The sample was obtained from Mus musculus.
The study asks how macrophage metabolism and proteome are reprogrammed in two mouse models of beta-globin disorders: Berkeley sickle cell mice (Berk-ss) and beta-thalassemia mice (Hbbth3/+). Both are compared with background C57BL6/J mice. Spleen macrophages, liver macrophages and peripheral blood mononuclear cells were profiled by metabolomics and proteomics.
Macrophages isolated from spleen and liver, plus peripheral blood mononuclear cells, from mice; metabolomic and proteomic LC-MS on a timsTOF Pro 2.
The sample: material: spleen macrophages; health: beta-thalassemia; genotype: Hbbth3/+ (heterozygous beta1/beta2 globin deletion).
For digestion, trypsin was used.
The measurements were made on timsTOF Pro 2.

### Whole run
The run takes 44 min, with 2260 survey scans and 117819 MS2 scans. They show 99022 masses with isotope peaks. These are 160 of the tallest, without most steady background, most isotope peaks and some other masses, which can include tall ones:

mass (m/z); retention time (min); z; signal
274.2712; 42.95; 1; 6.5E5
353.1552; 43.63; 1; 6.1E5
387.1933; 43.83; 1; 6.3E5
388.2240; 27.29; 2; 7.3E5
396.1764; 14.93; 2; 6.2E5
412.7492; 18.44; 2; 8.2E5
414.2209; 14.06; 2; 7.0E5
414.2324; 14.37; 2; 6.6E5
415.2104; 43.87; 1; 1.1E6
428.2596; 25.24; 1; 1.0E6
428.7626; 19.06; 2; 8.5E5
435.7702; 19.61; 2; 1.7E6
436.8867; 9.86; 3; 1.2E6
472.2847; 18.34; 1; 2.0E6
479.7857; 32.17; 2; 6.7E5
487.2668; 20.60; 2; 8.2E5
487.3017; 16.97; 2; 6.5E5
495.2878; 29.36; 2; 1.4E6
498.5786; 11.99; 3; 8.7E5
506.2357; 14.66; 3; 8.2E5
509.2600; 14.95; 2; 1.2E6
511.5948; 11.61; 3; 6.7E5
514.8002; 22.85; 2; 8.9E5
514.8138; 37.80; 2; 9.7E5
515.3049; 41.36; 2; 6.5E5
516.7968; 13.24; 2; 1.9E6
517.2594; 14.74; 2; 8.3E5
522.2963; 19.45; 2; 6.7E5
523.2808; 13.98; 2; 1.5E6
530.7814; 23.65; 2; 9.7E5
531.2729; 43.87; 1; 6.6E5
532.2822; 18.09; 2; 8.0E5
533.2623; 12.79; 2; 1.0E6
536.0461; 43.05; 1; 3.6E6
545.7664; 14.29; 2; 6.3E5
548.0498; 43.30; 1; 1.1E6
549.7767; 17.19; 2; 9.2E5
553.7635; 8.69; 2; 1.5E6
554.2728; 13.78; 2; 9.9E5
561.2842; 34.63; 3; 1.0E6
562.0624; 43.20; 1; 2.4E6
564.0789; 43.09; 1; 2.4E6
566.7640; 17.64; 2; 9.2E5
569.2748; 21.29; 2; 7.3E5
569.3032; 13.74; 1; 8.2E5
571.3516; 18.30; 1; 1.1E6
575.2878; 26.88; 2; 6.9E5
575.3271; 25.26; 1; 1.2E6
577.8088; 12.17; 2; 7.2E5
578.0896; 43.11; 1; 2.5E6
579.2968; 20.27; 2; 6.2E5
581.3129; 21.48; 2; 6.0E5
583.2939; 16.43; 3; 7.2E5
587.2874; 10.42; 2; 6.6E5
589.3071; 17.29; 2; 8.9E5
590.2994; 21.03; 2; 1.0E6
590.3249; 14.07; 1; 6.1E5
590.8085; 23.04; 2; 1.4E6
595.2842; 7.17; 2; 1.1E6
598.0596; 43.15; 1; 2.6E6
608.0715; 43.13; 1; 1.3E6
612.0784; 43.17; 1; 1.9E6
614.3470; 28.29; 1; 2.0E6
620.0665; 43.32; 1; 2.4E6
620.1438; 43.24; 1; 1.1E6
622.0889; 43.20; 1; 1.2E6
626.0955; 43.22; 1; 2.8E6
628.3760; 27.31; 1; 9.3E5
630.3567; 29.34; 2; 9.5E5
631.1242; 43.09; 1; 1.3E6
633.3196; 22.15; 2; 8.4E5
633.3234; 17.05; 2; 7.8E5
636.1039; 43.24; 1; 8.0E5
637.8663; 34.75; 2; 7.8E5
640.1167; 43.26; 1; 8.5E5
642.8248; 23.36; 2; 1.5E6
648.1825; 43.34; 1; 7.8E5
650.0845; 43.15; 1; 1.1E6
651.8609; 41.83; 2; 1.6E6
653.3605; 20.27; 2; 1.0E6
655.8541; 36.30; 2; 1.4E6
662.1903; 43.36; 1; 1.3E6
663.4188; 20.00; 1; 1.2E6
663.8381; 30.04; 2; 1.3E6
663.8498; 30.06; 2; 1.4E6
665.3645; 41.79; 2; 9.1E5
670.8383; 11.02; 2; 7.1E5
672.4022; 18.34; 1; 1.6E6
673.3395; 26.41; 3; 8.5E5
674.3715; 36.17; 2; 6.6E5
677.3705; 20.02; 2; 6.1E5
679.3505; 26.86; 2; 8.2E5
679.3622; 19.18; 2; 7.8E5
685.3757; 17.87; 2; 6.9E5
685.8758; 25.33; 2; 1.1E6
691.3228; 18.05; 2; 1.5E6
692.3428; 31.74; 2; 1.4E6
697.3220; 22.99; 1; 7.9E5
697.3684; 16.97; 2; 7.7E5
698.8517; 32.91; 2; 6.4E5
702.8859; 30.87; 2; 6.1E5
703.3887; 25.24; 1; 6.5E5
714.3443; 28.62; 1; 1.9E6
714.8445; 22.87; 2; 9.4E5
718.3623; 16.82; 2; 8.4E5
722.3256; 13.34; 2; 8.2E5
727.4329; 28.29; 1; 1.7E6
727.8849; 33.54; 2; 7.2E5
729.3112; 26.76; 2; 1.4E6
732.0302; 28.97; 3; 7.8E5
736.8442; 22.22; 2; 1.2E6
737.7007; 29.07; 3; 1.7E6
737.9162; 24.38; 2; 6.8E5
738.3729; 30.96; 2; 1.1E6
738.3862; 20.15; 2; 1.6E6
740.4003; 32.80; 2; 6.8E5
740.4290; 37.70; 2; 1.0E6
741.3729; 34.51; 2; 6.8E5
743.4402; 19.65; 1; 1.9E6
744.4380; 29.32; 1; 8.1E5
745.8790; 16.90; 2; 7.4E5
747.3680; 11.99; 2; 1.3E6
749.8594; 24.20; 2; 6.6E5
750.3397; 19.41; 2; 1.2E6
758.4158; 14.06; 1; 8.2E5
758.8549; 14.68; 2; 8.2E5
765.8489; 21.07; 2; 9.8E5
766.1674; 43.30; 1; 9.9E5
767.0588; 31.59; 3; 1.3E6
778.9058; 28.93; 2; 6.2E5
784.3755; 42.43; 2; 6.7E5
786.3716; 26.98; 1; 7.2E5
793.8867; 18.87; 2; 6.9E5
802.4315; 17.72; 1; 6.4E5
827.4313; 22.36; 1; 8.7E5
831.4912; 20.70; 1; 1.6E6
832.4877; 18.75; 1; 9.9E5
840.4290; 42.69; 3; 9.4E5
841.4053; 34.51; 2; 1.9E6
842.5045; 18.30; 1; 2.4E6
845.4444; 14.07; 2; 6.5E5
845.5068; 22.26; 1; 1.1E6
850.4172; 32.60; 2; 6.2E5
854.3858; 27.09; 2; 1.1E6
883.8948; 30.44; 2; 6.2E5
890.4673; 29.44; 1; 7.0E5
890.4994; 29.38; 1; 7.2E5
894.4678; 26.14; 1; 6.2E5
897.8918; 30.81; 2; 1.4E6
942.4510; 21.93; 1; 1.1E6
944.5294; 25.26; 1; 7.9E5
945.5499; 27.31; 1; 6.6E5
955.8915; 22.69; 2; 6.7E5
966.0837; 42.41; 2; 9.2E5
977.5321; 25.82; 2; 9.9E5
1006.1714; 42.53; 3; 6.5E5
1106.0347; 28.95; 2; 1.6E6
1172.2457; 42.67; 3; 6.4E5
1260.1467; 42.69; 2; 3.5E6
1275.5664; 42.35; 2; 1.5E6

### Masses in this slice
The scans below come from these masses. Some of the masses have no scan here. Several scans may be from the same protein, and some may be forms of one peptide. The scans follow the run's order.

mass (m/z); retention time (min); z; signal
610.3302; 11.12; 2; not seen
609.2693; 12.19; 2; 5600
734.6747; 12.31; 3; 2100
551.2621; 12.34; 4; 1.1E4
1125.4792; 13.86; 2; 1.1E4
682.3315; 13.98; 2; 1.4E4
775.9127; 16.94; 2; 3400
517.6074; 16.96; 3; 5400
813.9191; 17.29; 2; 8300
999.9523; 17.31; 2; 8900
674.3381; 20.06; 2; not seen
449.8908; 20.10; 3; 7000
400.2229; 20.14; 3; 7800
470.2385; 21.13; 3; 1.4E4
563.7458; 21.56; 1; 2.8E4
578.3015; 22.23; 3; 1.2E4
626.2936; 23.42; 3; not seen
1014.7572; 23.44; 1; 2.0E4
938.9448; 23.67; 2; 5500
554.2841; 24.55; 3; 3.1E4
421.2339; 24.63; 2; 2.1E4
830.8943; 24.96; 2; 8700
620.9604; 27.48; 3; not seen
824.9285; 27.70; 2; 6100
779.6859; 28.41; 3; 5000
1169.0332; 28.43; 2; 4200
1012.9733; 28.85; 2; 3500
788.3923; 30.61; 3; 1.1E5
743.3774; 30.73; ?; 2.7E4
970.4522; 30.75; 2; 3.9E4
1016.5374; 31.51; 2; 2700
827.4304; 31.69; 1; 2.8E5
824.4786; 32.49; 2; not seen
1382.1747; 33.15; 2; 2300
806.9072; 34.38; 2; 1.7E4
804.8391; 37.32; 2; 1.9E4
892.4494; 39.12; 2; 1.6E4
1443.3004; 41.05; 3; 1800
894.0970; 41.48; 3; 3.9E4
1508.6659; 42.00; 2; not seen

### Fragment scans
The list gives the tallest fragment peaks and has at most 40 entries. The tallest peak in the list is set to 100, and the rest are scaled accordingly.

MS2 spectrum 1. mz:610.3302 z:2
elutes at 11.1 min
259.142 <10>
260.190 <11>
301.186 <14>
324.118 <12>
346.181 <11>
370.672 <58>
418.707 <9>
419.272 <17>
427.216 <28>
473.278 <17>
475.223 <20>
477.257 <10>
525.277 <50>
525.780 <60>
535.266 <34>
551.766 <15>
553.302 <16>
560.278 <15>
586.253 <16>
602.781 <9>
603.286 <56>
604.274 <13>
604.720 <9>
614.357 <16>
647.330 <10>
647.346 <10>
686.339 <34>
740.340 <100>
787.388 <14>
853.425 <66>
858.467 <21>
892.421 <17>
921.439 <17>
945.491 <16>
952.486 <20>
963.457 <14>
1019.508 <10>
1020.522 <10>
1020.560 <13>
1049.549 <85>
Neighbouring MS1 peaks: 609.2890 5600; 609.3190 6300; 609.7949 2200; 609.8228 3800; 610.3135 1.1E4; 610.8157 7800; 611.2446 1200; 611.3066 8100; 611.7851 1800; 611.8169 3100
Fragment matches: y3 +GNR at 346.18 | y4 +E at 475.22 | y5 +Q at 603.29 | y6 +H at 740.34 | y6++ at 370.67 | y7 +I at 853.43 | y7++ at 427.22 | y8 +V at 952.49 | y9 +P at 1049.55 | y9++ at 525.28 | y5-NH3 at 586.25 | y7-NH3++ at 418.71 | y9++ isotope at 525.78
ID: AVPVIHQEGNR - 99%
Source protein: AH receptor-interacting protein (Aip, O08915)
Probably co-isolated: TRAELDTVC[Carbamidomethyl]R [z=2] - y4 at 535.27 | b6 at 686.34 | b7 at 787.39 | y7 at 892.42 | y8 at 963.46

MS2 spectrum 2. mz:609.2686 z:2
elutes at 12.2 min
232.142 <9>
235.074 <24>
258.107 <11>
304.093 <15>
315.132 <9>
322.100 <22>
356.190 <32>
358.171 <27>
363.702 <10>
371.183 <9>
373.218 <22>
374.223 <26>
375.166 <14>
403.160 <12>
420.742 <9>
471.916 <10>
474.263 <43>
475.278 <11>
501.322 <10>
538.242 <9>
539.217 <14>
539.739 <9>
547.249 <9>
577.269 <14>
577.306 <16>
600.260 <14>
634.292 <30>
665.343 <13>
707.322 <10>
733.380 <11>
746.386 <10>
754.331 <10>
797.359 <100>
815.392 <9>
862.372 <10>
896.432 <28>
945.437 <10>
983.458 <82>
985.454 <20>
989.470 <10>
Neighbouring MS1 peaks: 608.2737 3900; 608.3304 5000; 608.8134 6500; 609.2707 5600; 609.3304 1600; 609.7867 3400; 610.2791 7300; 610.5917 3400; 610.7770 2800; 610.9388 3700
Fragment matches: y3 +PTR at 373.22 | y4 +T at 474.26 | y5 +C[Carbamidomethyl] at 634.29 | y6 +Y at 797.36 | y7 +V at 896.43 | y8 +S at 983.46 | b2 +SM[Oxidation] at 235.07 | y3-NH3 at 356.19 | b3-CH4SO at 258.11 | b3-H2O at 304.09 | b4-H2O at 403.16 | prec-CH4SO++ at 577.27 | prec-H2O++ at 600.26
ID: SM[Oxidation]SVYC[Carbamidomethyl]TPTR - 99%
Source protein: Sarcoplasmic/endoplasmic reticulum calcium ATPase 3 (Atp2a3, Q64518)

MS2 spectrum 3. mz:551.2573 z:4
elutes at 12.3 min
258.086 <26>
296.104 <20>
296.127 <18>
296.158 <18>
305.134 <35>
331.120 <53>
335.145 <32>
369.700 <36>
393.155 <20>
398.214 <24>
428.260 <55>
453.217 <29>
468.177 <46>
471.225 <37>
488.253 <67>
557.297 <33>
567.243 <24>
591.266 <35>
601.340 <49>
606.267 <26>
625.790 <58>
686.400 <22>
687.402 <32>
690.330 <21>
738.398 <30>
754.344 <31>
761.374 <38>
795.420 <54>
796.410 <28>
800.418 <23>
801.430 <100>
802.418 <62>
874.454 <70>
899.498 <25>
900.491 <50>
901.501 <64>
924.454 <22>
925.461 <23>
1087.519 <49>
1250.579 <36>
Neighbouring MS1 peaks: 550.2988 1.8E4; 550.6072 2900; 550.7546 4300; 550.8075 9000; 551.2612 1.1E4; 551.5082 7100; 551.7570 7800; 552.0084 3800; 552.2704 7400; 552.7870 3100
Fragment matches: y4 at 488.25 | y5 +I at 601.34 | y6 +H at 738.40 | y6++ at 369.70 | y7 +G at 795.42 | y7++ at 398.21 | y8 +E at 924.45 | y9 +Y at 1087.52 | y10 +Y at 1250.58 | y10++ at 625.79 | y12++ +PC[Carbamidomethyl] at 754.34 | b4 at 468.18 | b5 +V at 567.24 | y4-NH3 at 471.23 | b3-H2O at 335.15 | internal-SQD at 331.12 | y8 isotope at 925.46
ID: HSQDVKPC[Carbamidomethyl]YYEGHIQNAR - 99%
Source protein: ADAM DEC1 (Adamdec1, Q9R0X2)

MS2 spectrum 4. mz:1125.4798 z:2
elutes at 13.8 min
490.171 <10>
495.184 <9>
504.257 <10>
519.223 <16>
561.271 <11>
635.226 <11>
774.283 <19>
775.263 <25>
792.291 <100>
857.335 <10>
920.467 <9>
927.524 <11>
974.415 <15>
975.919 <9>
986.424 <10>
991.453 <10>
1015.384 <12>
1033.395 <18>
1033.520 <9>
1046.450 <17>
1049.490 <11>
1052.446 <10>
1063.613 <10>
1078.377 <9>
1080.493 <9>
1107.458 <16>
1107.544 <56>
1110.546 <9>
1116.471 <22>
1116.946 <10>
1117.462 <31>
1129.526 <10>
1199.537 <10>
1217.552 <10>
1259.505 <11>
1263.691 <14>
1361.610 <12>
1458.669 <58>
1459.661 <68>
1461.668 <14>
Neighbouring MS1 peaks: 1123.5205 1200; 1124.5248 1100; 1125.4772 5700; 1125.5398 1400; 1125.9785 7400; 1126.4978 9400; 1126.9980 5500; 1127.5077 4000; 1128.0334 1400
Fragment matches: y9 at 991.45 | y11 +PE at 1217.55 | y13 +GS at 1361.61 | y14 +P at 1458.67 | y19++ at 974.42 | y21++ +GS at 1046.45 | b9 at 792.29 | b12 +PGS at 1033.40 | b14 +PE at 1259.51 | y11-H2O at 1199.54 | b9-H2O at 774.28 | b9-NH3 at 775.26 | b12-H2O at 1015.38 | prec-H2O++ at 1116.47 | prec-NH3++ at 1116.95 | y14 isotope at 1459.66
ID: ASGSGSC[Carbamidomethyl]NAPGSPEGSSQLC[Carbamidomethyl]SPR - 90%
Source protein: Bridging integrator 2 (Bin2, D3Z6Q9)

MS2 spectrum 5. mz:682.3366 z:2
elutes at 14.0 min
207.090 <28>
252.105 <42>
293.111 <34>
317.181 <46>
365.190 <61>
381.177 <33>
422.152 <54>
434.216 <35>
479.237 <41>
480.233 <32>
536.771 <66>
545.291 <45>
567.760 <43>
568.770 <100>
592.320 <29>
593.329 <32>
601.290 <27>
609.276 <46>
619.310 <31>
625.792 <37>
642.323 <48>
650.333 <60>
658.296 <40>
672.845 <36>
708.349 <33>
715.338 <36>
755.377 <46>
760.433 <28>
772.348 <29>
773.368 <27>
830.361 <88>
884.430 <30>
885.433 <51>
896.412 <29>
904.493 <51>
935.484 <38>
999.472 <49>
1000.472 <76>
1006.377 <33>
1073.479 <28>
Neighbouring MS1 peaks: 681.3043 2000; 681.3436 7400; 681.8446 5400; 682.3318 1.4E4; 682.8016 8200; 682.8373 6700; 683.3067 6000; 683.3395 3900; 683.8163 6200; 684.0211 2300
Fragment matches: y3 +M[Oxidation]SK at 381.18 | y6 +YEV at 772.35 | y7 +L at 885.43 | y8 +N at 999.47 | y9++ +H at 568.77 | y10++ +N at 625.79 | b3 +LNH at 365.19 | b4 +N at 479.24 | b5 +L at 592.32 | b6 +Y at 755.38 | b10++ at 609.28 | y3-CH4SO at 317.18 | y5-CH4SO at 545.29 | y6-CH4SO at 708.35 | y7-H2O++ at 434.22 | y9-CH4SO++ at 536.77 | prec-CH4SO++ at 650.33
ID: LNHNLYEVM[Oxidation]SK - 99%
Source protein: Bridging integrator 2 (Bin2, D3Z6Q9)

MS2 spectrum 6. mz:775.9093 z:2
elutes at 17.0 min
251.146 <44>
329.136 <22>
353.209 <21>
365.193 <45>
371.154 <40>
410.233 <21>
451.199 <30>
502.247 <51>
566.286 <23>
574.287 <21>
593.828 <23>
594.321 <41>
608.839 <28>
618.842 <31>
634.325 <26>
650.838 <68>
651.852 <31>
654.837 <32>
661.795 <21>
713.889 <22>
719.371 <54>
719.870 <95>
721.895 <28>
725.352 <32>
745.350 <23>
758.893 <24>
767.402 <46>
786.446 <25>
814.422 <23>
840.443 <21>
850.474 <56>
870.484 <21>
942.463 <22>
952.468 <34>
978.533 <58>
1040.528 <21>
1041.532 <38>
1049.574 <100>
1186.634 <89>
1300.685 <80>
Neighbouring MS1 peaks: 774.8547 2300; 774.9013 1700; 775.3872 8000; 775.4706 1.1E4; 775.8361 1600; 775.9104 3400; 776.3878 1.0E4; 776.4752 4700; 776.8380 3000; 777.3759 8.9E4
Fragment matches: y8 at 850.47 | y9 +Q at 978.53 | y10 +A at 1049.57 | y11 +H at 1186.63 | y11++ at 593.83 | y12 +N at 1300.69 | y12++ at 650.84 | y13++ +H at 719.37 | b2 +IH at 251.15 | b3 +N at 365.19 | b4 +H at 502.25 | b7 +AQL at 814.42 | prec-NH3++ at 767.40
ID: IHNHAQLLSGASFR - 99%
Source protein: ADAM DEC1 (Adamdec1, Q9R0X2)

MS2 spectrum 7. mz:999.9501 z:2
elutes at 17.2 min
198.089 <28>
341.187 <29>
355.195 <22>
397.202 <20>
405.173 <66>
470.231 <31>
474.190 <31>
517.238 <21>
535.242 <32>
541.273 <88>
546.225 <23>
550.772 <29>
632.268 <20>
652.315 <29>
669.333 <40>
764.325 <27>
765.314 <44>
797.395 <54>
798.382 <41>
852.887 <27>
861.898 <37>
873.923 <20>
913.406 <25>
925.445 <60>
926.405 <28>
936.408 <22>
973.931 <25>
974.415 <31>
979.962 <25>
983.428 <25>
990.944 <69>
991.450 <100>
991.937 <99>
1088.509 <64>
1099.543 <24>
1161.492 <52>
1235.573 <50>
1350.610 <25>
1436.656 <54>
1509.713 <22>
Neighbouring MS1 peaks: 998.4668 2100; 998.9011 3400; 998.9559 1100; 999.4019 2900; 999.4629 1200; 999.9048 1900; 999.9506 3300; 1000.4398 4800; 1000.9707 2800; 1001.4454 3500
Fragment matches: y3 +GHK at 341.19 | y4 +E at 470.23 | y5 +A at 541.27 | y6 +Q at 669.33 | y7 +Q at 797.40 | y8 +Q at 925.45 | y9 +Y at 1088.51 | y10 +F at 1235.57 | y12 +SN at 1436.66 | y15++ +QSA at 861.90 | y16++ +E at 926.41 | b3 +FEQ at 405.17 | b7 at 764.33 | y6-NH3 at 652.32 | y15-H2O++ at 852.89 | b4-H2O at 474.19 | b5-NH3 at 546.23 | b6-H2O at 632.27 | prec-H2O++ at 990.94 | prec-NH3++ at 991.45
ID: FEQSASNFYQQQAEGHK - 99%
Source protein: Bridging integrator 2 (Bin2, D3Z6Q9)

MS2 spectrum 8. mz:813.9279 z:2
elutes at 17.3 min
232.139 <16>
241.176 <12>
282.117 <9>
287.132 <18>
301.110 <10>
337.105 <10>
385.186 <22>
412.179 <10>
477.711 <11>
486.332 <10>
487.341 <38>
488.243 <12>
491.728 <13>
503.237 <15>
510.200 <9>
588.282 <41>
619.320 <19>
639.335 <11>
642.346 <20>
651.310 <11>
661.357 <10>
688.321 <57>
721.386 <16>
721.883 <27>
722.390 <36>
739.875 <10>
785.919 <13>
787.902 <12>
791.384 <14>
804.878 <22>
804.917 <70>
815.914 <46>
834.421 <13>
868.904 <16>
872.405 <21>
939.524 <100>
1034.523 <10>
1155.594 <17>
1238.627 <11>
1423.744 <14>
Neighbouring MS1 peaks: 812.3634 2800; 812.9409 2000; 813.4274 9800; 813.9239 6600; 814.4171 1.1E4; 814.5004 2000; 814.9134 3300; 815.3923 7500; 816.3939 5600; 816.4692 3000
Fragment matches: y4 at 486.33 | y9 at 939.52 | y11 +DT at 1155.59 | y12++ +K at 642.35 | y14++ +TG at 721.39 | b3 +GQT at 287.13 | b7 at 688.32 | b9 +PS at 872.41 | y14-H2O at 1423.74 | prec-H2O++ at 804.92 | y14++ isotope at 721.88 | y14++ 2nd isotope at 722.39
ID: GQTGKDTPSPGDVVLR - 90%
Source protein: Bridging integrator 2 (Bin2, D3Z6Q9)

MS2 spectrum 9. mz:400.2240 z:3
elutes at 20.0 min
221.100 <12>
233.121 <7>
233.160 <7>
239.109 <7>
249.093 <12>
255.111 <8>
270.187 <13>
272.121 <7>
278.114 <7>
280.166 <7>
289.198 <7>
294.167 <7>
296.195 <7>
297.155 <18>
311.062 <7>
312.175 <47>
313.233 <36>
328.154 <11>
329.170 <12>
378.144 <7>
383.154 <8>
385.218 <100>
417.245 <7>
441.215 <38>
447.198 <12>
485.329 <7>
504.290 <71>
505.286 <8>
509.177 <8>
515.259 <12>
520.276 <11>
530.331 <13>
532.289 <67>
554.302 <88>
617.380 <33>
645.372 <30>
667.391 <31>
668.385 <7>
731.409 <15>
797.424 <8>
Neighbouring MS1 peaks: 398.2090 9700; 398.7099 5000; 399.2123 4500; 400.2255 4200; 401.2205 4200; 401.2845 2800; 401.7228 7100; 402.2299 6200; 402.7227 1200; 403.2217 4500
Fragment matches: y2 +HR at 312.18 | y3 +E at 441.22 | y4 +L at 554.30 | y5 +L at 667.39 | b3 +LRD at 385.22 | b4 +F at 532.29 | b5 +L at 645.37 | y2-H2O at 294.17 | y6-NH3 at 797.42 | b4-NH3 at 515.26 | a4 at 504.29
ID: LRDFLLEHR - 99%
Source protein: Syntaxin-18 (Stx18, Q8VDS8)

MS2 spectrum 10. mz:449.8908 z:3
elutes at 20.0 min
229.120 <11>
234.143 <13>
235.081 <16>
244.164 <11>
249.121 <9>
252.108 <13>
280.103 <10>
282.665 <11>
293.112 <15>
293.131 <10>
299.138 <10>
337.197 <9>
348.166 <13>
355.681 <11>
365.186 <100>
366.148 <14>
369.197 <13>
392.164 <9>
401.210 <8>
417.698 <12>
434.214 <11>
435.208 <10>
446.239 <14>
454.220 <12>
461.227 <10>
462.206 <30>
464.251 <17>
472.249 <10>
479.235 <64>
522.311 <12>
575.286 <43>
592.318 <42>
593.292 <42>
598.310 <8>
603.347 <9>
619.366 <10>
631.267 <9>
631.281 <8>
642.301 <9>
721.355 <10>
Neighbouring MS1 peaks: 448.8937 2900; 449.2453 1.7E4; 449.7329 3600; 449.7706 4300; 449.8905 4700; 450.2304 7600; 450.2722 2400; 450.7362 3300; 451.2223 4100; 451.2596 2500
Against scan 5, the neutral mass is about 16.01 Da lighter. The peaks in common include scan 5's b3, b4 and b5.
Fragment matches: y2 +SK at 234.14 | y4 +VM at 464.25 | y5 +E at 593.29 | b3 +LNH at 365.19 | b4 +N at 479.24 | b5 +L at 592.32 | y4-H2O at 446.24 | b3-NH3 at 348.17 | b4-H2O at 461.23 | b4-NH3 at 462.21 | b5-NH3 at 575.29 | a3 at 337.20 | internal-NH at 252.11 | internal-YE at 293.11 | internal-NHN at 366.15
ID: LNHNLYEVMSK - 99%
Source protein: Bridging integrator 2 (Bin2, D3Z6Q9)

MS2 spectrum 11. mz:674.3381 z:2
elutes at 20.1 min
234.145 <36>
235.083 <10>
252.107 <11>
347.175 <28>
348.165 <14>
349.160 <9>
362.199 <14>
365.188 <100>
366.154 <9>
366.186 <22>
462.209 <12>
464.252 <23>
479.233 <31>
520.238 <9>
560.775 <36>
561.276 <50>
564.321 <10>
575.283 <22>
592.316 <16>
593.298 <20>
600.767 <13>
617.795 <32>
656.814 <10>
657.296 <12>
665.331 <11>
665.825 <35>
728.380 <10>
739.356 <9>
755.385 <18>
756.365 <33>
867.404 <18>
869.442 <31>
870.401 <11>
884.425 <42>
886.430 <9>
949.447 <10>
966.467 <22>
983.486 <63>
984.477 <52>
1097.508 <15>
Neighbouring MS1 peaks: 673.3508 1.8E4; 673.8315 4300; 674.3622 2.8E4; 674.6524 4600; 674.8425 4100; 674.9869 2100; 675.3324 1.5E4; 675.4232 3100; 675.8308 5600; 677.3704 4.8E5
Same neutral mass as scan 10, in a different charge state and at about the same time. Recurring here: that scan's b3, b4, b5, y2, y4 and y5.
Fragment matches: y2 +SK at 234.15 | y4 +VM at 464.25 | y5 +E at 593.30 | y6 +Y at 756.37 | y7 +L at 869.44 | y9++ +HN at 560.78 | y10++ +N at 617.80 | b3 +LNH at 365.19 | b4 +N at 479.23 | b5 +L at 592.32 | b6 +Y at 755.39 | b7 +E at 884.43 | b8 +V at 983.49 | y3-H2O at 347.18 | b3-NH3 at 348.17 | b4-NH3 at 462.21 | b5-NH3 at 575.28 | b7-NH3 at 867.40 | b8-NH3 at 966.47 | b9-NH3 at 1097.51 | a5 at 564.32 | prec-H2O++ at 665.33 | prec-NH3++ at 665.83 | internal-NH at 252.11 | internal-NHN at 366.15 | internal-NLYE at 520.24 | y9++ isotope at 561.28
ID: LNHNLYEVMSK - 99%
Source protein: Bridging integrator 2 (Bin2, D3Z6Q9)

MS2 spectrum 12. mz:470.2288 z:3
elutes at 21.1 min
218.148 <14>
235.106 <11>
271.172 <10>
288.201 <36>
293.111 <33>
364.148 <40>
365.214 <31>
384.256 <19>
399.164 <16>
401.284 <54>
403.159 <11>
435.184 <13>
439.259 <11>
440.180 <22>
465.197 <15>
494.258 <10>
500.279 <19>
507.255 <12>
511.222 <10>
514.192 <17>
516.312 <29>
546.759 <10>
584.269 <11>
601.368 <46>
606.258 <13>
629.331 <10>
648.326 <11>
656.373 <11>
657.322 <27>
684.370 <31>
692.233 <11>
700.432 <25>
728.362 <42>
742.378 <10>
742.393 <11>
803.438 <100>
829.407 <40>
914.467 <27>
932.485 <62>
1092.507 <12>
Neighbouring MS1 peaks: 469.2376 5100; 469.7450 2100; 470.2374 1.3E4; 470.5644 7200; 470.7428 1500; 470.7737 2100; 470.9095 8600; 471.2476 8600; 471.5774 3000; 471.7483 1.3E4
Fragment matches: y2 +LR at 288.20 | y3 +I at 401.28 | y4 +D at 516.31 | y6 +T[Dehydrated]G at 656.37 | y7 +F at 803.44 | y8 +E at 932.49 | y9 +C[Carbamidomethyl] at 1092.51 | y9++ at 546.76 | b5 at 606.26 | y2-NH3 at 271.17 | y3-NH3 at 384.26 | y8-H2O at 914.47 | internal-FT[Dehydrated]GD at 403.16
ID: KTSC[Carbamidomethyl]EFT[Dehydrated]GDILR - 85%
Source protein: V-type proton ATPase subunit B, brain isoform (Atp6v1b2, P62814)

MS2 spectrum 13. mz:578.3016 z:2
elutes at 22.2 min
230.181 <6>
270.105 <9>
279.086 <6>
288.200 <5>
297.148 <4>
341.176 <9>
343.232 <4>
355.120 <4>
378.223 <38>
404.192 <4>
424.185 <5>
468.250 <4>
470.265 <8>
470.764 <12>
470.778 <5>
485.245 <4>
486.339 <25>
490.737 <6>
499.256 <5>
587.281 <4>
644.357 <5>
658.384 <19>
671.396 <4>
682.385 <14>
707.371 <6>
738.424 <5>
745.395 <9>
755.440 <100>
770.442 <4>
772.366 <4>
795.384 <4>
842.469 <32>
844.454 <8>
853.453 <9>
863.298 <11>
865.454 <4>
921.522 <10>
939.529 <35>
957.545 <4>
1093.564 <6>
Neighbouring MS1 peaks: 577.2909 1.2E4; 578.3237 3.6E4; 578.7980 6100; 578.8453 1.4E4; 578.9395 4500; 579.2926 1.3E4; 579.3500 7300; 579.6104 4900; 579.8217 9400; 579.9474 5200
Fragment matches: y2 +LR at 288.20 | y4 +VV at 486.34 | y6 +GD at 658.38 | y7 +P at 755.44 | y7++ at 378.22 | y8 +S at 842.47 | y9 +P at 939.53 | y9++ at 470.27 | y9-H2O at 921.52 | internal-PGD at 270.11
ID: DTPSPGDVVLR - 99%
Source protein: Bridging integrator 2 (Bin2, D3Z6Q9)

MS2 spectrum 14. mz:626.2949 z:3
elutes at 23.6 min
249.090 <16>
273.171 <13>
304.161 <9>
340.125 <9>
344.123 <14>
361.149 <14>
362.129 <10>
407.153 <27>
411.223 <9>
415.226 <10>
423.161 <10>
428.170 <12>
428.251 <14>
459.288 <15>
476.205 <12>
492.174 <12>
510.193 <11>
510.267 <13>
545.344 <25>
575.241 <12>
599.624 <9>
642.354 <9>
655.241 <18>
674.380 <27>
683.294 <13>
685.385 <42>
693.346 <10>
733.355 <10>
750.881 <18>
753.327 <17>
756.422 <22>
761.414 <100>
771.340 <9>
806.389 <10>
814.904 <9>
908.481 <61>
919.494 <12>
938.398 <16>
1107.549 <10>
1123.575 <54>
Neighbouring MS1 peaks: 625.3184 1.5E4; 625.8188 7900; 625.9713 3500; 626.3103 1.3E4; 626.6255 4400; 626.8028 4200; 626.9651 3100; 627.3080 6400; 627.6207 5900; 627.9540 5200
Fragment matches: y2 +ER at 304.16 | y4 +IK at 545.34 | y4++ at 273.17 | y5 +E at 674.38 | y6 +S at 761.41 | y7 +F at 908.48 | y9 +SQ at 1123.58 | y11++ +YV at 693.35 | y13++ +EN at 814.90 | b2 +TM[Oxidation] at 249.09 | b4 +EN at 492.17 | b5 +Y at 655.24 | y3-NH3 at 415.23 | y8-NH3++ at 510.27 | y13-NH3++ at 806.39 | internal-ENY at 407.15
ID: TM[Oxidation]ENYVSQFSEIKER - 99%
Source protein: Bridging integrator 2 (Bin2, D3Z6Q9)

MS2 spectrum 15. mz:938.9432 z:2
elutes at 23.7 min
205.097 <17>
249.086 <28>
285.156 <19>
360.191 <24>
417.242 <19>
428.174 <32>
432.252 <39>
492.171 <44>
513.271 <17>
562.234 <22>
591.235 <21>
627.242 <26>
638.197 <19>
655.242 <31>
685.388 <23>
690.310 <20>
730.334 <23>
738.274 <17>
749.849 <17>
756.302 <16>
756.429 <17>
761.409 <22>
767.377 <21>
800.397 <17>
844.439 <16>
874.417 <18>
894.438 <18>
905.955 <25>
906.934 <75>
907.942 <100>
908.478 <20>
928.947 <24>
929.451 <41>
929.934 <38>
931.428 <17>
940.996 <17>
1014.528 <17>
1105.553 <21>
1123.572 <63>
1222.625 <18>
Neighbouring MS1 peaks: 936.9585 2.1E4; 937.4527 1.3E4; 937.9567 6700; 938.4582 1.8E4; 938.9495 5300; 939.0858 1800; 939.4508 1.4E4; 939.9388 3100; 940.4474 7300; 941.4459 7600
Same neutral mass as scan 14, in a different charge state and at about the same time. Shared peaks include scan 14's b2, b4, b5, y6, y7 and y9.
Fragment matches: y3 +KER at 432.25 | y6 +SEI at 761.41 | y7 +F at 908.48 | y9 +SQ at 1123.57 | y10 +V at 1222.63 | b2 +TM[Oxidation] at 249.09 | b4 +EN at 492.17 | b5 +Y at 655.24 | y9-H2O at 1105.55 | b4-CH4SO at 428.17 | b5-CH4SO at 591.24 | b5-NH3 at 638.20 | a5 at 627.24 | prec-CH4SO++ at 906.93 | prec-H2O++ at 929.93
ID: TM[Oxidation]ENYVSQFSEIKER - 99%
Source protein: Bridging integrator 2 (Bin2, D3Z6Q9)

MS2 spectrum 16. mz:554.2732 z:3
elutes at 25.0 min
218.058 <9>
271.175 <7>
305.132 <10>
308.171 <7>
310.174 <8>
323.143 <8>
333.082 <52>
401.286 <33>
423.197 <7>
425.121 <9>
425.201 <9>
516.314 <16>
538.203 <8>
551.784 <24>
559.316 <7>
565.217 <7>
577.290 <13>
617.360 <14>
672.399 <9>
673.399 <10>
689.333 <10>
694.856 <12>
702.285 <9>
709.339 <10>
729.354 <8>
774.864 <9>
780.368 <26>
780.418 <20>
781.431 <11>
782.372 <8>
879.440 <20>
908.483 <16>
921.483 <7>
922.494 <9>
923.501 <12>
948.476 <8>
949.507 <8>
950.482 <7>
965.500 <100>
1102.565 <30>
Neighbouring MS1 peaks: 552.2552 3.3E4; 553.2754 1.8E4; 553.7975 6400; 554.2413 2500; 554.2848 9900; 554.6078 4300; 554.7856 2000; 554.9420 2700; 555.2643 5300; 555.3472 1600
Fragment matches: y3 +LLR at 401.29 | y4 +D at 516.31 | y5 +T at 617.36 | y6 +Y at 780.42 | y7 +Q at 908.48 | y8 +G at 965.50 | y9 +H at 1102.57 | y9++ at 551.78 | y2-NH3 at 271.18 | y8-NH3 at 948.48 | internal-C[Carbamidomethyl]G at 218.06 | internal-IHG at 308.17 | internal-HGQ at 323.14 | internal-GDIH at 423.20
ID: IC[Carbamidomethyl]GDIHGQYTDLLR - 99%
Source protein: Serine/threonine-protein phosphatase PP1-beta catalytic subunit (Ppp1cb, P62141)

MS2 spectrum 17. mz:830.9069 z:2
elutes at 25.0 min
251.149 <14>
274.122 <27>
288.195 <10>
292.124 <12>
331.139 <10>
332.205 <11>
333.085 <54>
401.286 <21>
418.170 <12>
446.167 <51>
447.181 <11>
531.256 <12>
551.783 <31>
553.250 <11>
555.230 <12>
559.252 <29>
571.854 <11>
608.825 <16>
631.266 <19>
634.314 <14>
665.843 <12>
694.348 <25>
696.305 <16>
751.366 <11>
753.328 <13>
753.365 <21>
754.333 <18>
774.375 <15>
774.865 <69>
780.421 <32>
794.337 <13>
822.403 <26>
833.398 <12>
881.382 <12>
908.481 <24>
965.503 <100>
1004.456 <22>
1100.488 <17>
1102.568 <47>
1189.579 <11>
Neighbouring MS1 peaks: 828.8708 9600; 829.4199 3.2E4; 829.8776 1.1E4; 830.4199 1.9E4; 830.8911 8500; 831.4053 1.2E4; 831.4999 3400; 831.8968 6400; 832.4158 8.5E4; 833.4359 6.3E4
The same neutral mass as scan 16, at another charge and at about the same time. Recurring here: that scan's y3, y6, y7, y8, y9 and y9++.
Fragment matches: y3 +LLR at 401.29 | y6 +YTD at 780.42 | y7 +Q at 908.48 | y8 +G at 965.50 | y9 +H at 1102.57 | y9++ at 551.78 | y11++ +DI at 665.84 | y12++ +G at 694.35 | y13++ +C[Carbamidomethyl] at 774.38 | b2 +IC[Carbamidomethyl] at 274.12 | b3 +G at 331.14 | b4 +D at 446.17 | b5 +I at 559.25 | b6 +H at 696.31 | b7 +G at 753.33 | b8 +Q at 881.38 | a5 at 531.26 | prec-NH3++ at 822.40 | internal-IH at 251.15 | internal-C[Carbamidomethyl]GD at 333.09
ID: IC[Carbamidomethyl]GDIHGQYTDLLR - 99%
Source protein: Serine/threonine-protein phosphatase PP1-beta catalytic subunit (Ppp1cb, P62141)

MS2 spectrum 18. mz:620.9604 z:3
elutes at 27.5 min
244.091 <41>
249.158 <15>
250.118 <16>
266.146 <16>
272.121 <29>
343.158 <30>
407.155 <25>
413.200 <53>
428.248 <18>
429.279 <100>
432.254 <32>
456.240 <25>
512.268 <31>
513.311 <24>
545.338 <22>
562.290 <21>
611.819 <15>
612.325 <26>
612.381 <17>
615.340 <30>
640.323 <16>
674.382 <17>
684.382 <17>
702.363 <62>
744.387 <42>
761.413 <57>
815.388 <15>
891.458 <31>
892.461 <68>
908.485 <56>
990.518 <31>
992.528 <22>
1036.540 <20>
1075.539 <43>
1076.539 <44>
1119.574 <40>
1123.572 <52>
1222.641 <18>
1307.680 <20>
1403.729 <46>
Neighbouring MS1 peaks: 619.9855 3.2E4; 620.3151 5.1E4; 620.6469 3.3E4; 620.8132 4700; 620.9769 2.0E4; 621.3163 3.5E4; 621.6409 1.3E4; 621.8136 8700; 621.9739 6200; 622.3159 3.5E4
Compared with scan 14, the neutral mass is about 16.00 Da lighter. Shared peaks include that scan's y4, y5, y6, y7 and y9.
Fragment matches: y3 +KER at 432.25 | y4 +I at 545.34 | y5 +E at 674.38 | y6 +S at 761.41 | y7 +F at 908.49 | y8 +Q at 1036.54 | y9 +S at 1123.57 | y9++ at 562.29 | y10 +V at 1222.64 | y10++ at 611.82 | y6-NH3 at 744.39 | y7-NH3 at 891.46 | internal-ENY at 407.16
ID: TMENYVSQFSEIKER - 99%
Source protein: Bridging integrator 2 (Bin2, D3Z6Q9)
Probably co-isolated: VGDAIPSVEVFEGEPGKK [z=3] - b3 at 272.12 | b4 at 343.16 | y4 at 429.28 | y9 at 990.52

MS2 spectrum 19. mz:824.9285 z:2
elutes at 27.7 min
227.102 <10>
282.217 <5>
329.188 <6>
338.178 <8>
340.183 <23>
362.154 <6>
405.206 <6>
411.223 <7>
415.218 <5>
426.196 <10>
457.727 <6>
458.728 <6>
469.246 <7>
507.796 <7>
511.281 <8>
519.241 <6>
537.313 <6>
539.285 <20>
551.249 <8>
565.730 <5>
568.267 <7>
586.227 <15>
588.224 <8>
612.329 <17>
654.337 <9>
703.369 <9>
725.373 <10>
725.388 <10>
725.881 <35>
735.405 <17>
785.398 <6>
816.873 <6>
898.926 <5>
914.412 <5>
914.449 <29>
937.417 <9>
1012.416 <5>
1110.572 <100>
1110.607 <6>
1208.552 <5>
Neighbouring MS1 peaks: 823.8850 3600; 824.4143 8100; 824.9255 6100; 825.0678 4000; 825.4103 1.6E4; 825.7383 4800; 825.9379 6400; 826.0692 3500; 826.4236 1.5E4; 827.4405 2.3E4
Fragment matches: y10 at 914.45 | y10++ at 457.73 | y12 +PV at 1110.57 | y13++ +L at 612.33 | y15++ +PE at 725.37 | b5 at 426.20 | b6 +L at 539.29 | b8 +PV at 735.41 | internal-PE at 227.10 | internal-PEL at 340.18 | internal-APEL at 411.22
ID: GAAPELPVPTGGPMAGAR - 60%
Source protein: V-type proton ATPase subunit B, brain isoform (Atp6v1b2, P62814), if the peptide is right

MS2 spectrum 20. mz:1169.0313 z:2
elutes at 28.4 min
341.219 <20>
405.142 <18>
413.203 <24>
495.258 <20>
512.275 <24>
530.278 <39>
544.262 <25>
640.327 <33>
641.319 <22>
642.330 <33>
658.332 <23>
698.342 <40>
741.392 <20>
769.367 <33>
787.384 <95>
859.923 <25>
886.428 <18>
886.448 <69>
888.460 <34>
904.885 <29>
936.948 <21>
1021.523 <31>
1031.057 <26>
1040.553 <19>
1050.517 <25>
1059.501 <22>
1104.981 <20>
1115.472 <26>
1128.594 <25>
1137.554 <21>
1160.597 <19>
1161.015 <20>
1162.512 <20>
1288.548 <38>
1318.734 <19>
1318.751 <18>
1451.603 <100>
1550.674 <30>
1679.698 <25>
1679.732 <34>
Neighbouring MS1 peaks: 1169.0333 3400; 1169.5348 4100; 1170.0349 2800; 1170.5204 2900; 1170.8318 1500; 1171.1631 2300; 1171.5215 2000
Fragment matches: y5 at 641.32 | y6 +G at 698.34 | y11 at 1288.55 | y12 +Y at 1451.60 | y13 +V at 1550.67 | y14 +E at 1679.73 | b5 at 530.28 | b6 +Q at 658.33 | b7 +E at 787.38 | b8 +V at 886.45 | b5-H2O at 512.28 | b6-H2O at 640.33 | b7-H2O at 769.37 | b15-NH3 at 1679.70
ID: VSETLQEVYSSDWDGHEDLK - 90%
Source protein: Bridging integrator 2 (Bin2, D3Z6Q9)

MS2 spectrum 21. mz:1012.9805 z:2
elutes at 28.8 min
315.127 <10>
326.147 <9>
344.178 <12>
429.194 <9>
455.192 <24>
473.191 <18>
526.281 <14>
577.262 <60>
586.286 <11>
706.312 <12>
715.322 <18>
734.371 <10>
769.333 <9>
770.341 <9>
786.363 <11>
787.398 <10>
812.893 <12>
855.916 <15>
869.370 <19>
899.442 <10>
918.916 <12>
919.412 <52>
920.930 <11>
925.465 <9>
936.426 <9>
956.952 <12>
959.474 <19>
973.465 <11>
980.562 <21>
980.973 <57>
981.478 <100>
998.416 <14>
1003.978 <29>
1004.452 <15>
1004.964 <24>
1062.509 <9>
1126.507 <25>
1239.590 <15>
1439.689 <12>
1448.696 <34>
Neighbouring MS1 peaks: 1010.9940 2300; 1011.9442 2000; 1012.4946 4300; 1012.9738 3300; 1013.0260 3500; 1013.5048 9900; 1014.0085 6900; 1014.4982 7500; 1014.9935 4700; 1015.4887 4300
Fragment matches: y5 at 577.26 | y6 +E at 706.31 | y7 +Y at 869.37 | y8 +E at 998.42 | y9 +K at 1126.51 | y10 +L at 1239.59 | y12 +EA at 1439.69 | y15++ +SAI at 855.92 | b3 +NAE at 315.13 | b5 +SA at 473.19 | b6 +I at 586.29 | b7 +E at 715.32 | b8 +A at 786.36 | b9 +L at 899.44 | b13 at 1448.70 | y9-CH4SO at 1062.51 | b5-H2O at 455.19 | b8-NH3 at 769.33 | prec-CH4SO++ at 980.97 | prec-H2O++ at 1003.98 | prec-NH3++ at 1004.45 | b8-NH3 isotope at 770.34 | prec-CH4SO++ isotope at 981.48
ID: NAESAIEALKEYEPEM[Oxidation]GK - 99%
Source protein: Sarcoplasmic/endoplasmic reticulum calcium ATPase 3 (Atp2a3, Q64518)

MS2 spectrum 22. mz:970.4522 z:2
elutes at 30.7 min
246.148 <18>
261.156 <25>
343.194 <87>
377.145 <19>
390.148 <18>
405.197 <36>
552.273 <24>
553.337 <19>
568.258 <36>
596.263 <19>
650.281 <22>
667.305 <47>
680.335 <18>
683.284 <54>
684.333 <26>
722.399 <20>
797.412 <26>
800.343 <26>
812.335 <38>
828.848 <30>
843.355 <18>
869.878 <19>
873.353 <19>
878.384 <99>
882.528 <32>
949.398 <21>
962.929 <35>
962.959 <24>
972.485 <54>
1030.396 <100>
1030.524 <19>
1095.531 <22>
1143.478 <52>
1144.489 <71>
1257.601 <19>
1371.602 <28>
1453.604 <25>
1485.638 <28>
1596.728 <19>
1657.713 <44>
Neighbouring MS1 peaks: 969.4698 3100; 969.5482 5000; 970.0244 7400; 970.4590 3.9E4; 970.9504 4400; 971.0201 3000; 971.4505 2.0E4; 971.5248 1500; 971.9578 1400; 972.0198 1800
Fragment matches: y3 +EEK at 405.20 | y4 +Y at 568.26 | y5 +D at 683.28 | y6 +E at 812.34 | y7 +W[Dioxidation] at 1030.40 | y8 +L at 1143.48 | y10 +DL at 1371.60 | y11 +N at 1485.64 | y12++ +N at 800.34 | y13++ +G at 828.85 | y14++ +V at 878.38 | b7 at 684.33 | b8 +L at 797.41 | b11 +LW[Dioxidation]E at 1257.60 | y14-NH3++ at 869.88 | b6-NH3 at 552.27 | b7-NH3 at 667.31 | y8 isotope at 1144.49
ID: AIVGNNDLLW[Dioxidation]EDYEEK - 90%
Source protein: Bridging integrator 2 (Bin2, D3Z6Q9)

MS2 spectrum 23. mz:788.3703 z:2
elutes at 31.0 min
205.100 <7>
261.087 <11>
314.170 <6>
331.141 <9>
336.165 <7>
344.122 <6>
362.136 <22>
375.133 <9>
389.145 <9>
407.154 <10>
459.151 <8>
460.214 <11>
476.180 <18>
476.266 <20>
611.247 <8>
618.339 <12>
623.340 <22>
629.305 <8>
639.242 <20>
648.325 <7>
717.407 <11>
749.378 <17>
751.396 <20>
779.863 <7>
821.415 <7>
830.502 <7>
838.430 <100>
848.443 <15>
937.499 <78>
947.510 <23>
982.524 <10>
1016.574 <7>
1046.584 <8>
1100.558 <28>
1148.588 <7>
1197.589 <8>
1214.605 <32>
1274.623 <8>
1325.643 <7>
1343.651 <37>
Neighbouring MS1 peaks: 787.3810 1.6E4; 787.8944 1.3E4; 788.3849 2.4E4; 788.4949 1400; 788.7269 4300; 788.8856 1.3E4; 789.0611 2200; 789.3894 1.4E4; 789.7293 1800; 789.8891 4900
Against scan 18, this peptide measures about 285.13 Da lighter. Moved by the same mass: scan 18's y7 to 623.34 (y5 here), y8 to 751.40 (y6 here), y9 to 838.43 (y7 here), y10 to 937.50 (y8 here).
Fragment matches: y4 at 476.27 | y5 +F at 623.34 | y6 +Q at 751.40 | y7 +S at 838.43 | y8 +V at 937.50 | y9 +Y at 1100.56 | y10 +N at 1214.61 | y11 +E at 1343.65 | b3 +TME at 362.14 | b4 +N at 476.18 | b5 +Y at 639.24 | y10-NH3 at 1197.59 | y11-H2O at 1325.64 | b3-H2O at 344.12 | b4-NH3 at 459.15 | a2 at 205.10 | a5 at 611.25 | prec-NH3++ at 779.86 | internal-MEN at 375.13 | internal-ENY-H2O at 389.15 | internal-ENY at 407.15
ID: TMENYVSQFSEIK - 99%
Source protein: Bridging integrator 2 (Bin2, D3Z6Q9)
Probably co-isolated: AMGAAQVVVTDLSASR [z=2] - b4 at 331.14 | b7 at 629.31 | y7 at 749.38 | y8 at 848.44 | y9 at 947.51 | y10 at 1046.58

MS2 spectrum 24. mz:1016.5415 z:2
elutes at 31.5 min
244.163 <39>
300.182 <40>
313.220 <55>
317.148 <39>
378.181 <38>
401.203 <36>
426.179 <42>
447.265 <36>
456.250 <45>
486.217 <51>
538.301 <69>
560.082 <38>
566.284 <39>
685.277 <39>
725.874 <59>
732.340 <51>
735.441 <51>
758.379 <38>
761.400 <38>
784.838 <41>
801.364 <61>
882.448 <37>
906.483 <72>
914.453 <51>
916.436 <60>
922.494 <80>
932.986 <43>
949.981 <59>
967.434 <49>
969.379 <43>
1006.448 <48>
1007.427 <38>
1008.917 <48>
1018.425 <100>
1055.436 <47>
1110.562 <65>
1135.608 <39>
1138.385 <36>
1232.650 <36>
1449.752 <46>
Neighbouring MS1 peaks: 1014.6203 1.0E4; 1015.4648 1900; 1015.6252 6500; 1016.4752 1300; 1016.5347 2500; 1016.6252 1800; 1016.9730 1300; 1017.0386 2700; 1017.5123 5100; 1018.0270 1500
Fragment matches: y10 at 914.45 | y12 +PV at 1110.56 | y15 +PEL at 1449.75 | b10 at 922.49 | b7-NH3 at 566.28
ID: GIVNGAAPELPVPTGGPMAGAR - 60%
Source protein: V-type proton ATPase subunit B, brain isoform (Atp6v1b2, P62814), if the peptide is right

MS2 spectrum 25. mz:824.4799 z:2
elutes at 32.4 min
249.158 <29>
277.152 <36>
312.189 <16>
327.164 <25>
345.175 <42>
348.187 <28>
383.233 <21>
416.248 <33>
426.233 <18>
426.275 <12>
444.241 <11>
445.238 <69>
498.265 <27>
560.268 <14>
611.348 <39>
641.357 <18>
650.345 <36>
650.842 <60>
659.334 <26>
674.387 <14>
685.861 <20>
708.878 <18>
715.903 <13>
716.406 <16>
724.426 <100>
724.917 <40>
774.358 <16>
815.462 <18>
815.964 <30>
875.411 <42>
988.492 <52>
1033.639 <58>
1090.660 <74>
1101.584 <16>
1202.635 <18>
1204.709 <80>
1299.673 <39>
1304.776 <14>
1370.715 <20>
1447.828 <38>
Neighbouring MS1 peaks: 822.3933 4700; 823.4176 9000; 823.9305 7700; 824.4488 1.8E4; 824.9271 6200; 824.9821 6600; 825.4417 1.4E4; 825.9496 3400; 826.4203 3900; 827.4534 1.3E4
Fragment matches: y3 +HVK at 383.23 | y4 +D at 498.27 | y5 +L at 611.35 | y6 +I at 724.43 | y9 +PLV at 1033.64 | y10 +G at 1090.66 | y11 +N at 1204.71 | y14 +SGV at 1447.83 | b4 at 345.18 | b5 +V at 444.24 | y14-NH3++ at 715.90 | b4-H2O at 327.16 | b5-H2O at 426.23 | a5 at 416.25 | prec-H2O++ at 815.46 | prec-NH3++ at 815.96 | y14-NH3++ isotope at 716.41
ID: TVSGVNGPLVILDHVK - 99%
Source protein: V-type proton ATPase subunit B, brain isoform (Atp6v1b2, P62814)
Probably co-isolated: YLAPTILTDVDPNSK [z=2] - b2 at 277.15 | y3 at 348.19 | y4 at 445.24 | y5 at 560.27 | y6 at 659.33 | y7 at 774.36 | y8 at 875.41 | y9 at 988.49 | b12 at 1299.67 | y13 at 1370.72

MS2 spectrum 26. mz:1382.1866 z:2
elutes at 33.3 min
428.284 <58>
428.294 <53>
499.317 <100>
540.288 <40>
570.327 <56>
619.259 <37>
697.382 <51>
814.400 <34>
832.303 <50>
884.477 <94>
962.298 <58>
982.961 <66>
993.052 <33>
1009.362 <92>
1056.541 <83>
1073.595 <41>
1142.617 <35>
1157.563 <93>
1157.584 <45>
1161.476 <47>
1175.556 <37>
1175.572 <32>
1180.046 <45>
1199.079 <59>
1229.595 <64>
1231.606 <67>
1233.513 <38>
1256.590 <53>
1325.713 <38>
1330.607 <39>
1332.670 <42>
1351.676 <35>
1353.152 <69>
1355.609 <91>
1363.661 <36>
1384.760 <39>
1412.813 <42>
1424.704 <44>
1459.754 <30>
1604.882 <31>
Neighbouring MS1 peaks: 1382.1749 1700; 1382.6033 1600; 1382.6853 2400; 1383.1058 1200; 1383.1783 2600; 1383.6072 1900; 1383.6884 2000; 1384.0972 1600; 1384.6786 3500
Fragment matches: y4 at 428.28 | y5 +A at 499.32 | y9 at 884.48 | y11 +GD at 1056.54 | y12 +T at 1157.58 | b6 at 697.38 | b13 at 1459.75 | b10-NH3 at 1157.56
ID: IVENLQSFNEITAM[Oxidation]TGDGVNDAPALK - 90%
Source protein: Sarcoplasmic/endoplasmic reticulum calcium ATPase 3 (Atp2a3, Q64518)

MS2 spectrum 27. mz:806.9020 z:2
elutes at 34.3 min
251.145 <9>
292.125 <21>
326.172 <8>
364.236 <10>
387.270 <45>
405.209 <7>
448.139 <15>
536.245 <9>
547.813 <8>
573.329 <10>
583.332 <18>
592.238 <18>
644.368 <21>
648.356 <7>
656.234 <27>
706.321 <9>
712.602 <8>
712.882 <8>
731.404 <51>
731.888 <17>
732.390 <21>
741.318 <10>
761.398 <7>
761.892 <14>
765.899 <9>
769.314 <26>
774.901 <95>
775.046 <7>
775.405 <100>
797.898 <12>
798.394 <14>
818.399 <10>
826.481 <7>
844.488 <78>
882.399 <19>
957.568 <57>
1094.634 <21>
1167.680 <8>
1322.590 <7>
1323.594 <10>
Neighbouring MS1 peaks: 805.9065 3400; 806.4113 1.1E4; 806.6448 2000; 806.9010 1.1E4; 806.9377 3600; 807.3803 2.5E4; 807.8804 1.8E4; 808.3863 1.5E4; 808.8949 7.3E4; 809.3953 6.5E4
Fragment matches: y3 +VLR at 387.27 | y5 +AD at 573.33 | y6 +A at 644.37 | y7 +S at 731.40 | y8 +L at 844.49 | y9 +L at 957.57 | y10 +H at 1094.63 | y10++ at 547.81 | y11++ +A at 583.33 | b3 +[Acetyl]-M[Oxidation]EE at 448.14 | b5 +AH at 656.23 | b6 +L at 769.31 | b7 +L at 882.40 | y8-H2O at 826.48 | b7-CH4SO at 818.40 | a6 at 741.32 | prec-CH4SO++ at 774.90 | prec-H2O++ at 797.90 | prec-NH3++ at 798.39 | prec-CH4SO++ isotope at 775.41
ID: [Acetyl]-M[Oxidation]EEAHLLSAADVLR - 99%
Source protein: Sarcoplasmic/endoplasmic reticulum calcium ATPase 3 (Atp2a3, Q64518)

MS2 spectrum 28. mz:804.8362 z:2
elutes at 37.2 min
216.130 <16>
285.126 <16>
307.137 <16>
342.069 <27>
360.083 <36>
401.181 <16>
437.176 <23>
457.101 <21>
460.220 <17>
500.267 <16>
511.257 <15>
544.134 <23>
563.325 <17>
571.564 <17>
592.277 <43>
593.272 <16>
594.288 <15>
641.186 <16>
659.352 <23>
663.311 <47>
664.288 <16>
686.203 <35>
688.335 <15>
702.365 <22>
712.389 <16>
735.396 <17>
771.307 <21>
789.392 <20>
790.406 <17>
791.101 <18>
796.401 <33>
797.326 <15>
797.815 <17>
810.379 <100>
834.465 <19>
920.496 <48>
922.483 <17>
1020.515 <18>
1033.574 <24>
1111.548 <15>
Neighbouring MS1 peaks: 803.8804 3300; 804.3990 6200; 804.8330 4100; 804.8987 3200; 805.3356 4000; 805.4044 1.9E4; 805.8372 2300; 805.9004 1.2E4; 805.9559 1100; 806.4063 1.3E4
Fragment matches: y5 at 592.28 | y6 +A at 663.31 | y7 +F at 810.38 | y9 +PL at 1020.52 | b3 +C[Pyro-carbamidomethyl]SE at 360.08 | b6 +DNP at 686.20 | b3-H2O at 342.07 | b4-H2O at 457.10
ID: C[Pyro-carbamidomethyl]SEDNPLFAGIDC[Carbamidomethyl]K - 40%
Source protein: Sarcoplasmic/endoplasmic reticulum calcium ATPase 3 (Atp2a3, Q64518), if the peptide is right

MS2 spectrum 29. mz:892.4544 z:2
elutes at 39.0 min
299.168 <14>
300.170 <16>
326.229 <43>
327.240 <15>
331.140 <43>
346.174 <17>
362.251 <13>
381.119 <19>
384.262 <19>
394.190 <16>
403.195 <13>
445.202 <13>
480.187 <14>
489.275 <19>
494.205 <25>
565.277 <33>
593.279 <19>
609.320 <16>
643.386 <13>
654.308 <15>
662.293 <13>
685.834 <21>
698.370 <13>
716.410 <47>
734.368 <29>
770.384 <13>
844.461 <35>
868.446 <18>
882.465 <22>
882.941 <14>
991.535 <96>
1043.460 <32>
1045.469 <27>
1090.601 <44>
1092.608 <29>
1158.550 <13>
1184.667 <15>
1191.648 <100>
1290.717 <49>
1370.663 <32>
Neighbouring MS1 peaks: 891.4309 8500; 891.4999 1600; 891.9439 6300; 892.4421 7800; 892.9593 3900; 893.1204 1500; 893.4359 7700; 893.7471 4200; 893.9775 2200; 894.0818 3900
Fragment matches: y4 at 489.28 | y6 +NI at 716.41 | y7 +Q at 844.46 | y8 +F at 991.54 | y9 +V at 1090.60 | y10 +T at 1191.65 | y11 +V at 1290.72 | b3 +IGC[Carbamidomethyl] at 331.14 | b4 +Y at 494.21 | b5 +V at 593.28 | a5 at 565.28
ID: IGC[Carbamidomethyl]YVTVFQNISNLR - 99%
Source protein: Bridging integrator 2 (Bin2, D3Z6Q9)

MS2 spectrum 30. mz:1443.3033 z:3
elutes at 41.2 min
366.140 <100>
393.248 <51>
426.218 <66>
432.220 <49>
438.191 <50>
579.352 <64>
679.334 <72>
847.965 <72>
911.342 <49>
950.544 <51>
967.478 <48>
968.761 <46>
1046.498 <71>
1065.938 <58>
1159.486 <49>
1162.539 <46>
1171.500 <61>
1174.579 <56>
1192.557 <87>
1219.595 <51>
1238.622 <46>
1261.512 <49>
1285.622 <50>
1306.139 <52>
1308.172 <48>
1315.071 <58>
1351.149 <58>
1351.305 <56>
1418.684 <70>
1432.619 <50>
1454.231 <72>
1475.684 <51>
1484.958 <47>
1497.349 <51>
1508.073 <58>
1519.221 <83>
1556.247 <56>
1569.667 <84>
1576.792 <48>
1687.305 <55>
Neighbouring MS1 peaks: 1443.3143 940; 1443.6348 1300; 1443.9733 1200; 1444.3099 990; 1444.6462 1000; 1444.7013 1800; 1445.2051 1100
Fragment matches: no ion series assigned
ID: no peptide assigned

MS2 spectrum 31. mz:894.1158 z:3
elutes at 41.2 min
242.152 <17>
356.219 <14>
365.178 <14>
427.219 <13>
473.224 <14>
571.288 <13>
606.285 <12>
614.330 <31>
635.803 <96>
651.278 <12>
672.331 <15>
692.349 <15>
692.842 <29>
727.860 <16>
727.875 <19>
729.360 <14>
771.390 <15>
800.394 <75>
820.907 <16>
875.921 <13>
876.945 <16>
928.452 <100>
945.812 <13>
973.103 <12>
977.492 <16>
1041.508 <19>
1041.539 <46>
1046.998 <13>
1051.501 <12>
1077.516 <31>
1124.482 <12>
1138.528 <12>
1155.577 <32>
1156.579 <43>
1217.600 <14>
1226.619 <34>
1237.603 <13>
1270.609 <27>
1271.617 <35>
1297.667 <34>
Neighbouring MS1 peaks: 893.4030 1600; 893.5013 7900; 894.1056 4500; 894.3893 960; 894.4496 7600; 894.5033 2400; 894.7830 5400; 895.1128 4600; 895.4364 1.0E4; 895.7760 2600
Fragment matches: y4 at 614.33 | y5 +D at 729.36 | y5++ at 365.18 | y6 +A at 800.39 | y7 +Q at 928.45 | y8 +I at 1041.54 | y9 +N at 1155.58 | y10 +A at 1226.62 | y11 +A at 1297.67 | b10++ at 571.29 | b11 +E at 1270.61 | b11++ at 635.80 | b12++ +I at 692.35 | b13++ +A at 727.86 | b16++ +ANI at 876.95 | internal-IQ at 242.15 | y9 isotope at 1156.58 | b11 isotope at 1271.62
ID: LLNNGDKWEAEIAANIQADYLYR - 90%
Source protein: NADH dehydrogenase [ubiquinone] iron-sulfur protein 8, mitochondrial (Ndufs8, Q8K3J1)

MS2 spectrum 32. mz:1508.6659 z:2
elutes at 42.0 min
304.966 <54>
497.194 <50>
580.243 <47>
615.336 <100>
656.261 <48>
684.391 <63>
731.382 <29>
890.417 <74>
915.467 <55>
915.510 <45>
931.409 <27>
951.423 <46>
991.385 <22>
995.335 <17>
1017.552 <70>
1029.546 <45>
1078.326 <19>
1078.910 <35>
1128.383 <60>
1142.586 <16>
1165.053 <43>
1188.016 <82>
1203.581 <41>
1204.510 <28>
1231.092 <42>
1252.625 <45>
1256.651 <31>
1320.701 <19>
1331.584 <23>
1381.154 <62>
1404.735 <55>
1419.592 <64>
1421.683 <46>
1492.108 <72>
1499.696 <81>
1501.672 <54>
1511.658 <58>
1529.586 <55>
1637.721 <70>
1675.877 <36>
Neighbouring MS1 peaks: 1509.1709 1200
Fragment matches: y5 at 615.34 | y8 +AND at 915.47 | y10 +NL at 1142.59 | y14 at 1675.88 | b10 at 1128.38 | b9-H2O at 995.34
ID: SDFEENGSM[Oxidation]DNVC[Carbamidomethyl]LFLNLANDPTIER - 60%
Source protein: V-type proton ATPase subunit B, brain isoform (Atp6v1b2, P62814), if the peptide is right

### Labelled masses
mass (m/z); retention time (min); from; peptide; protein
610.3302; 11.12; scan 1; AVPVIHQEGNR; Aip
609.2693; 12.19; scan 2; SM[Oxidation]SVYC[Carbamidomethyl]TPTR; Atp2a3
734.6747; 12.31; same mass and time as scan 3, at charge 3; HSQDVKPC[Carbamidomethyl]YYEGHIQNAR; Adamdec1
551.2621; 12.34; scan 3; HSQDVKPC[Carbamidomethyl]YYEGHIQNAR; Adamdec1
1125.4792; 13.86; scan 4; ASGSGSC[Carbamidomethyl]NAPGSPEGSSQLC[Carbamidomethyl]SPR; Bin2
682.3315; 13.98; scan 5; LNHNLYEVM[Oxidation]SK; Bin2
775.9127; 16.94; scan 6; IHNHAQLLSGASFR; Adamdec1
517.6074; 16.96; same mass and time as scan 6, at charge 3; IHNHAQLLSGASFR; Adamdec1
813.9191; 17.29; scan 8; GQTGKDTPSPGDVVLR; Bin2
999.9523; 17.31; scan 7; FEQSASNFYQQQAEGHK; Bin2
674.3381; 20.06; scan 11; LNHNLYEVMSK; Bin2
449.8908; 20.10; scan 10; LNHNLYEVMSK; Bin2
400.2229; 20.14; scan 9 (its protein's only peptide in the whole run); LRDFLLEHR; Stx18 (rests on one peptide)
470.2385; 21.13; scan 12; KTSC[Carbamidomethyl]EFT[Dehydrated]GDILR; Atp6v1b2
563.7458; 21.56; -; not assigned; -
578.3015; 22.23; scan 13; DTPSPGDVVLR; Bin2
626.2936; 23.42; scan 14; TM[Oxidation]ENYVSQFSEIKER; Bin2
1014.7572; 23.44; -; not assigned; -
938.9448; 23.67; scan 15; TM[Oxidation]ENYVSQFSEIKER; Bin2
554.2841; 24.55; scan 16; IC[Carbamidomethyl]GDIHGQYTDLLR; Ppp1cb
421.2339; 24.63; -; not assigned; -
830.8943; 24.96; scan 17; IC[Carbamidomethyl]GDIHGQYTDLLR; Ppp1cb
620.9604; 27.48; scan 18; TMENYVSQFSEIKER; Bin2
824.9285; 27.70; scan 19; GAAPELPVPTGGPMAGAR (uncertain); Atp6v1b2, if the peptide is right
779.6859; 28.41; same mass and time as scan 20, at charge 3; VSETLQEVYSSDWDGHEDLK; Bin2
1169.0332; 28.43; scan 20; VSETLQEVYSSDWDGHEDLK; Bin2
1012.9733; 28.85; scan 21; NAESAIEALKEYEPEM[Oxidation]GK; Atp2a3
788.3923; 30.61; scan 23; TMENYVSQFSEIK; Bin2
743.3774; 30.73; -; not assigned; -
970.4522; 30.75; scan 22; AIVGNNDLLW[Dioxidation]EDYEEK; Bin2
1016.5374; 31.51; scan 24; GIVNGAAPELPVPTGGPMAGAR (uncertain); Atp6v1b2, if the peptide is right
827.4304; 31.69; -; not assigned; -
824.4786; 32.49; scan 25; TVSGVNGPLVILDHVK; Atp6v1b2
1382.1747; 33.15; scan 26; IVENLQSFNEITAM[Oxidation]TGDGVNDAPALK; Atp2a3
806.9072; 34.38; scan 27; [Acetyl]-M[Oxidation]EEAHLLSAADVLR; Atp2a3
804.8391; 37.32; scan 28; C[Pyro-carbamidomethyl]SEDNPLFAGIDC[Carbamidomethyl]K (only a guess); Atp2a3, if the peptide is right
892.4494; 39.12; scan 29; IGC[Carbamidomethyl]YVTVFQNISNLR; Bin2
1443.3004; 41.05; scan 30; not assigned; -
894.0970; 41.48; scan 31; LLNNGDKWEAEIAANIQADYLYR; Ndufs8
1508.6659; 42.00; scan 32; SDFEENGSM[Oxidation]DNVC[Carbamidomethyl]LFLNLANDPTIER (uncertain); Atp6v1b2, if the peptide is right

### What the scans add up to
- Scans 2, 21, 26 and 27: 4 peptides of Sarcoplasmic/endoplasmic reticulum calcium ATPase 3 (Atp2a3, Q64518). These scans cover residues 1-14, 111-128, 493-502 and 687-712 of its 999 residues. Scan 28 may belong here too.
- Scans 3 and 6: 2 peptides of ADAM DEC1 (Adamdec1, Q9R0X2). These scans cover residues 117-134 and 301-314 of its 467 residues.
- Scans 4, 5, 7, 8, 10, 11, 13, 14, 15, 18, 20, 22, 23 and 29: 10 peptides of Bridging integrator 2 (Bin2, D3Z6Q9). These scans cover residues 43-59, 81-116, 124-138, 203-217, 227-237, 372-387 and 419-441 of its 489 residues.
- Scans 12 and 25: 2 peptides of V-type proton ATPase subunit B, brain isoform (Atp6v1b2, P62814). These scans cover residues 49-64 and 109-120 of its 511 residues. Scans 19, 24 and 32 may belong here too.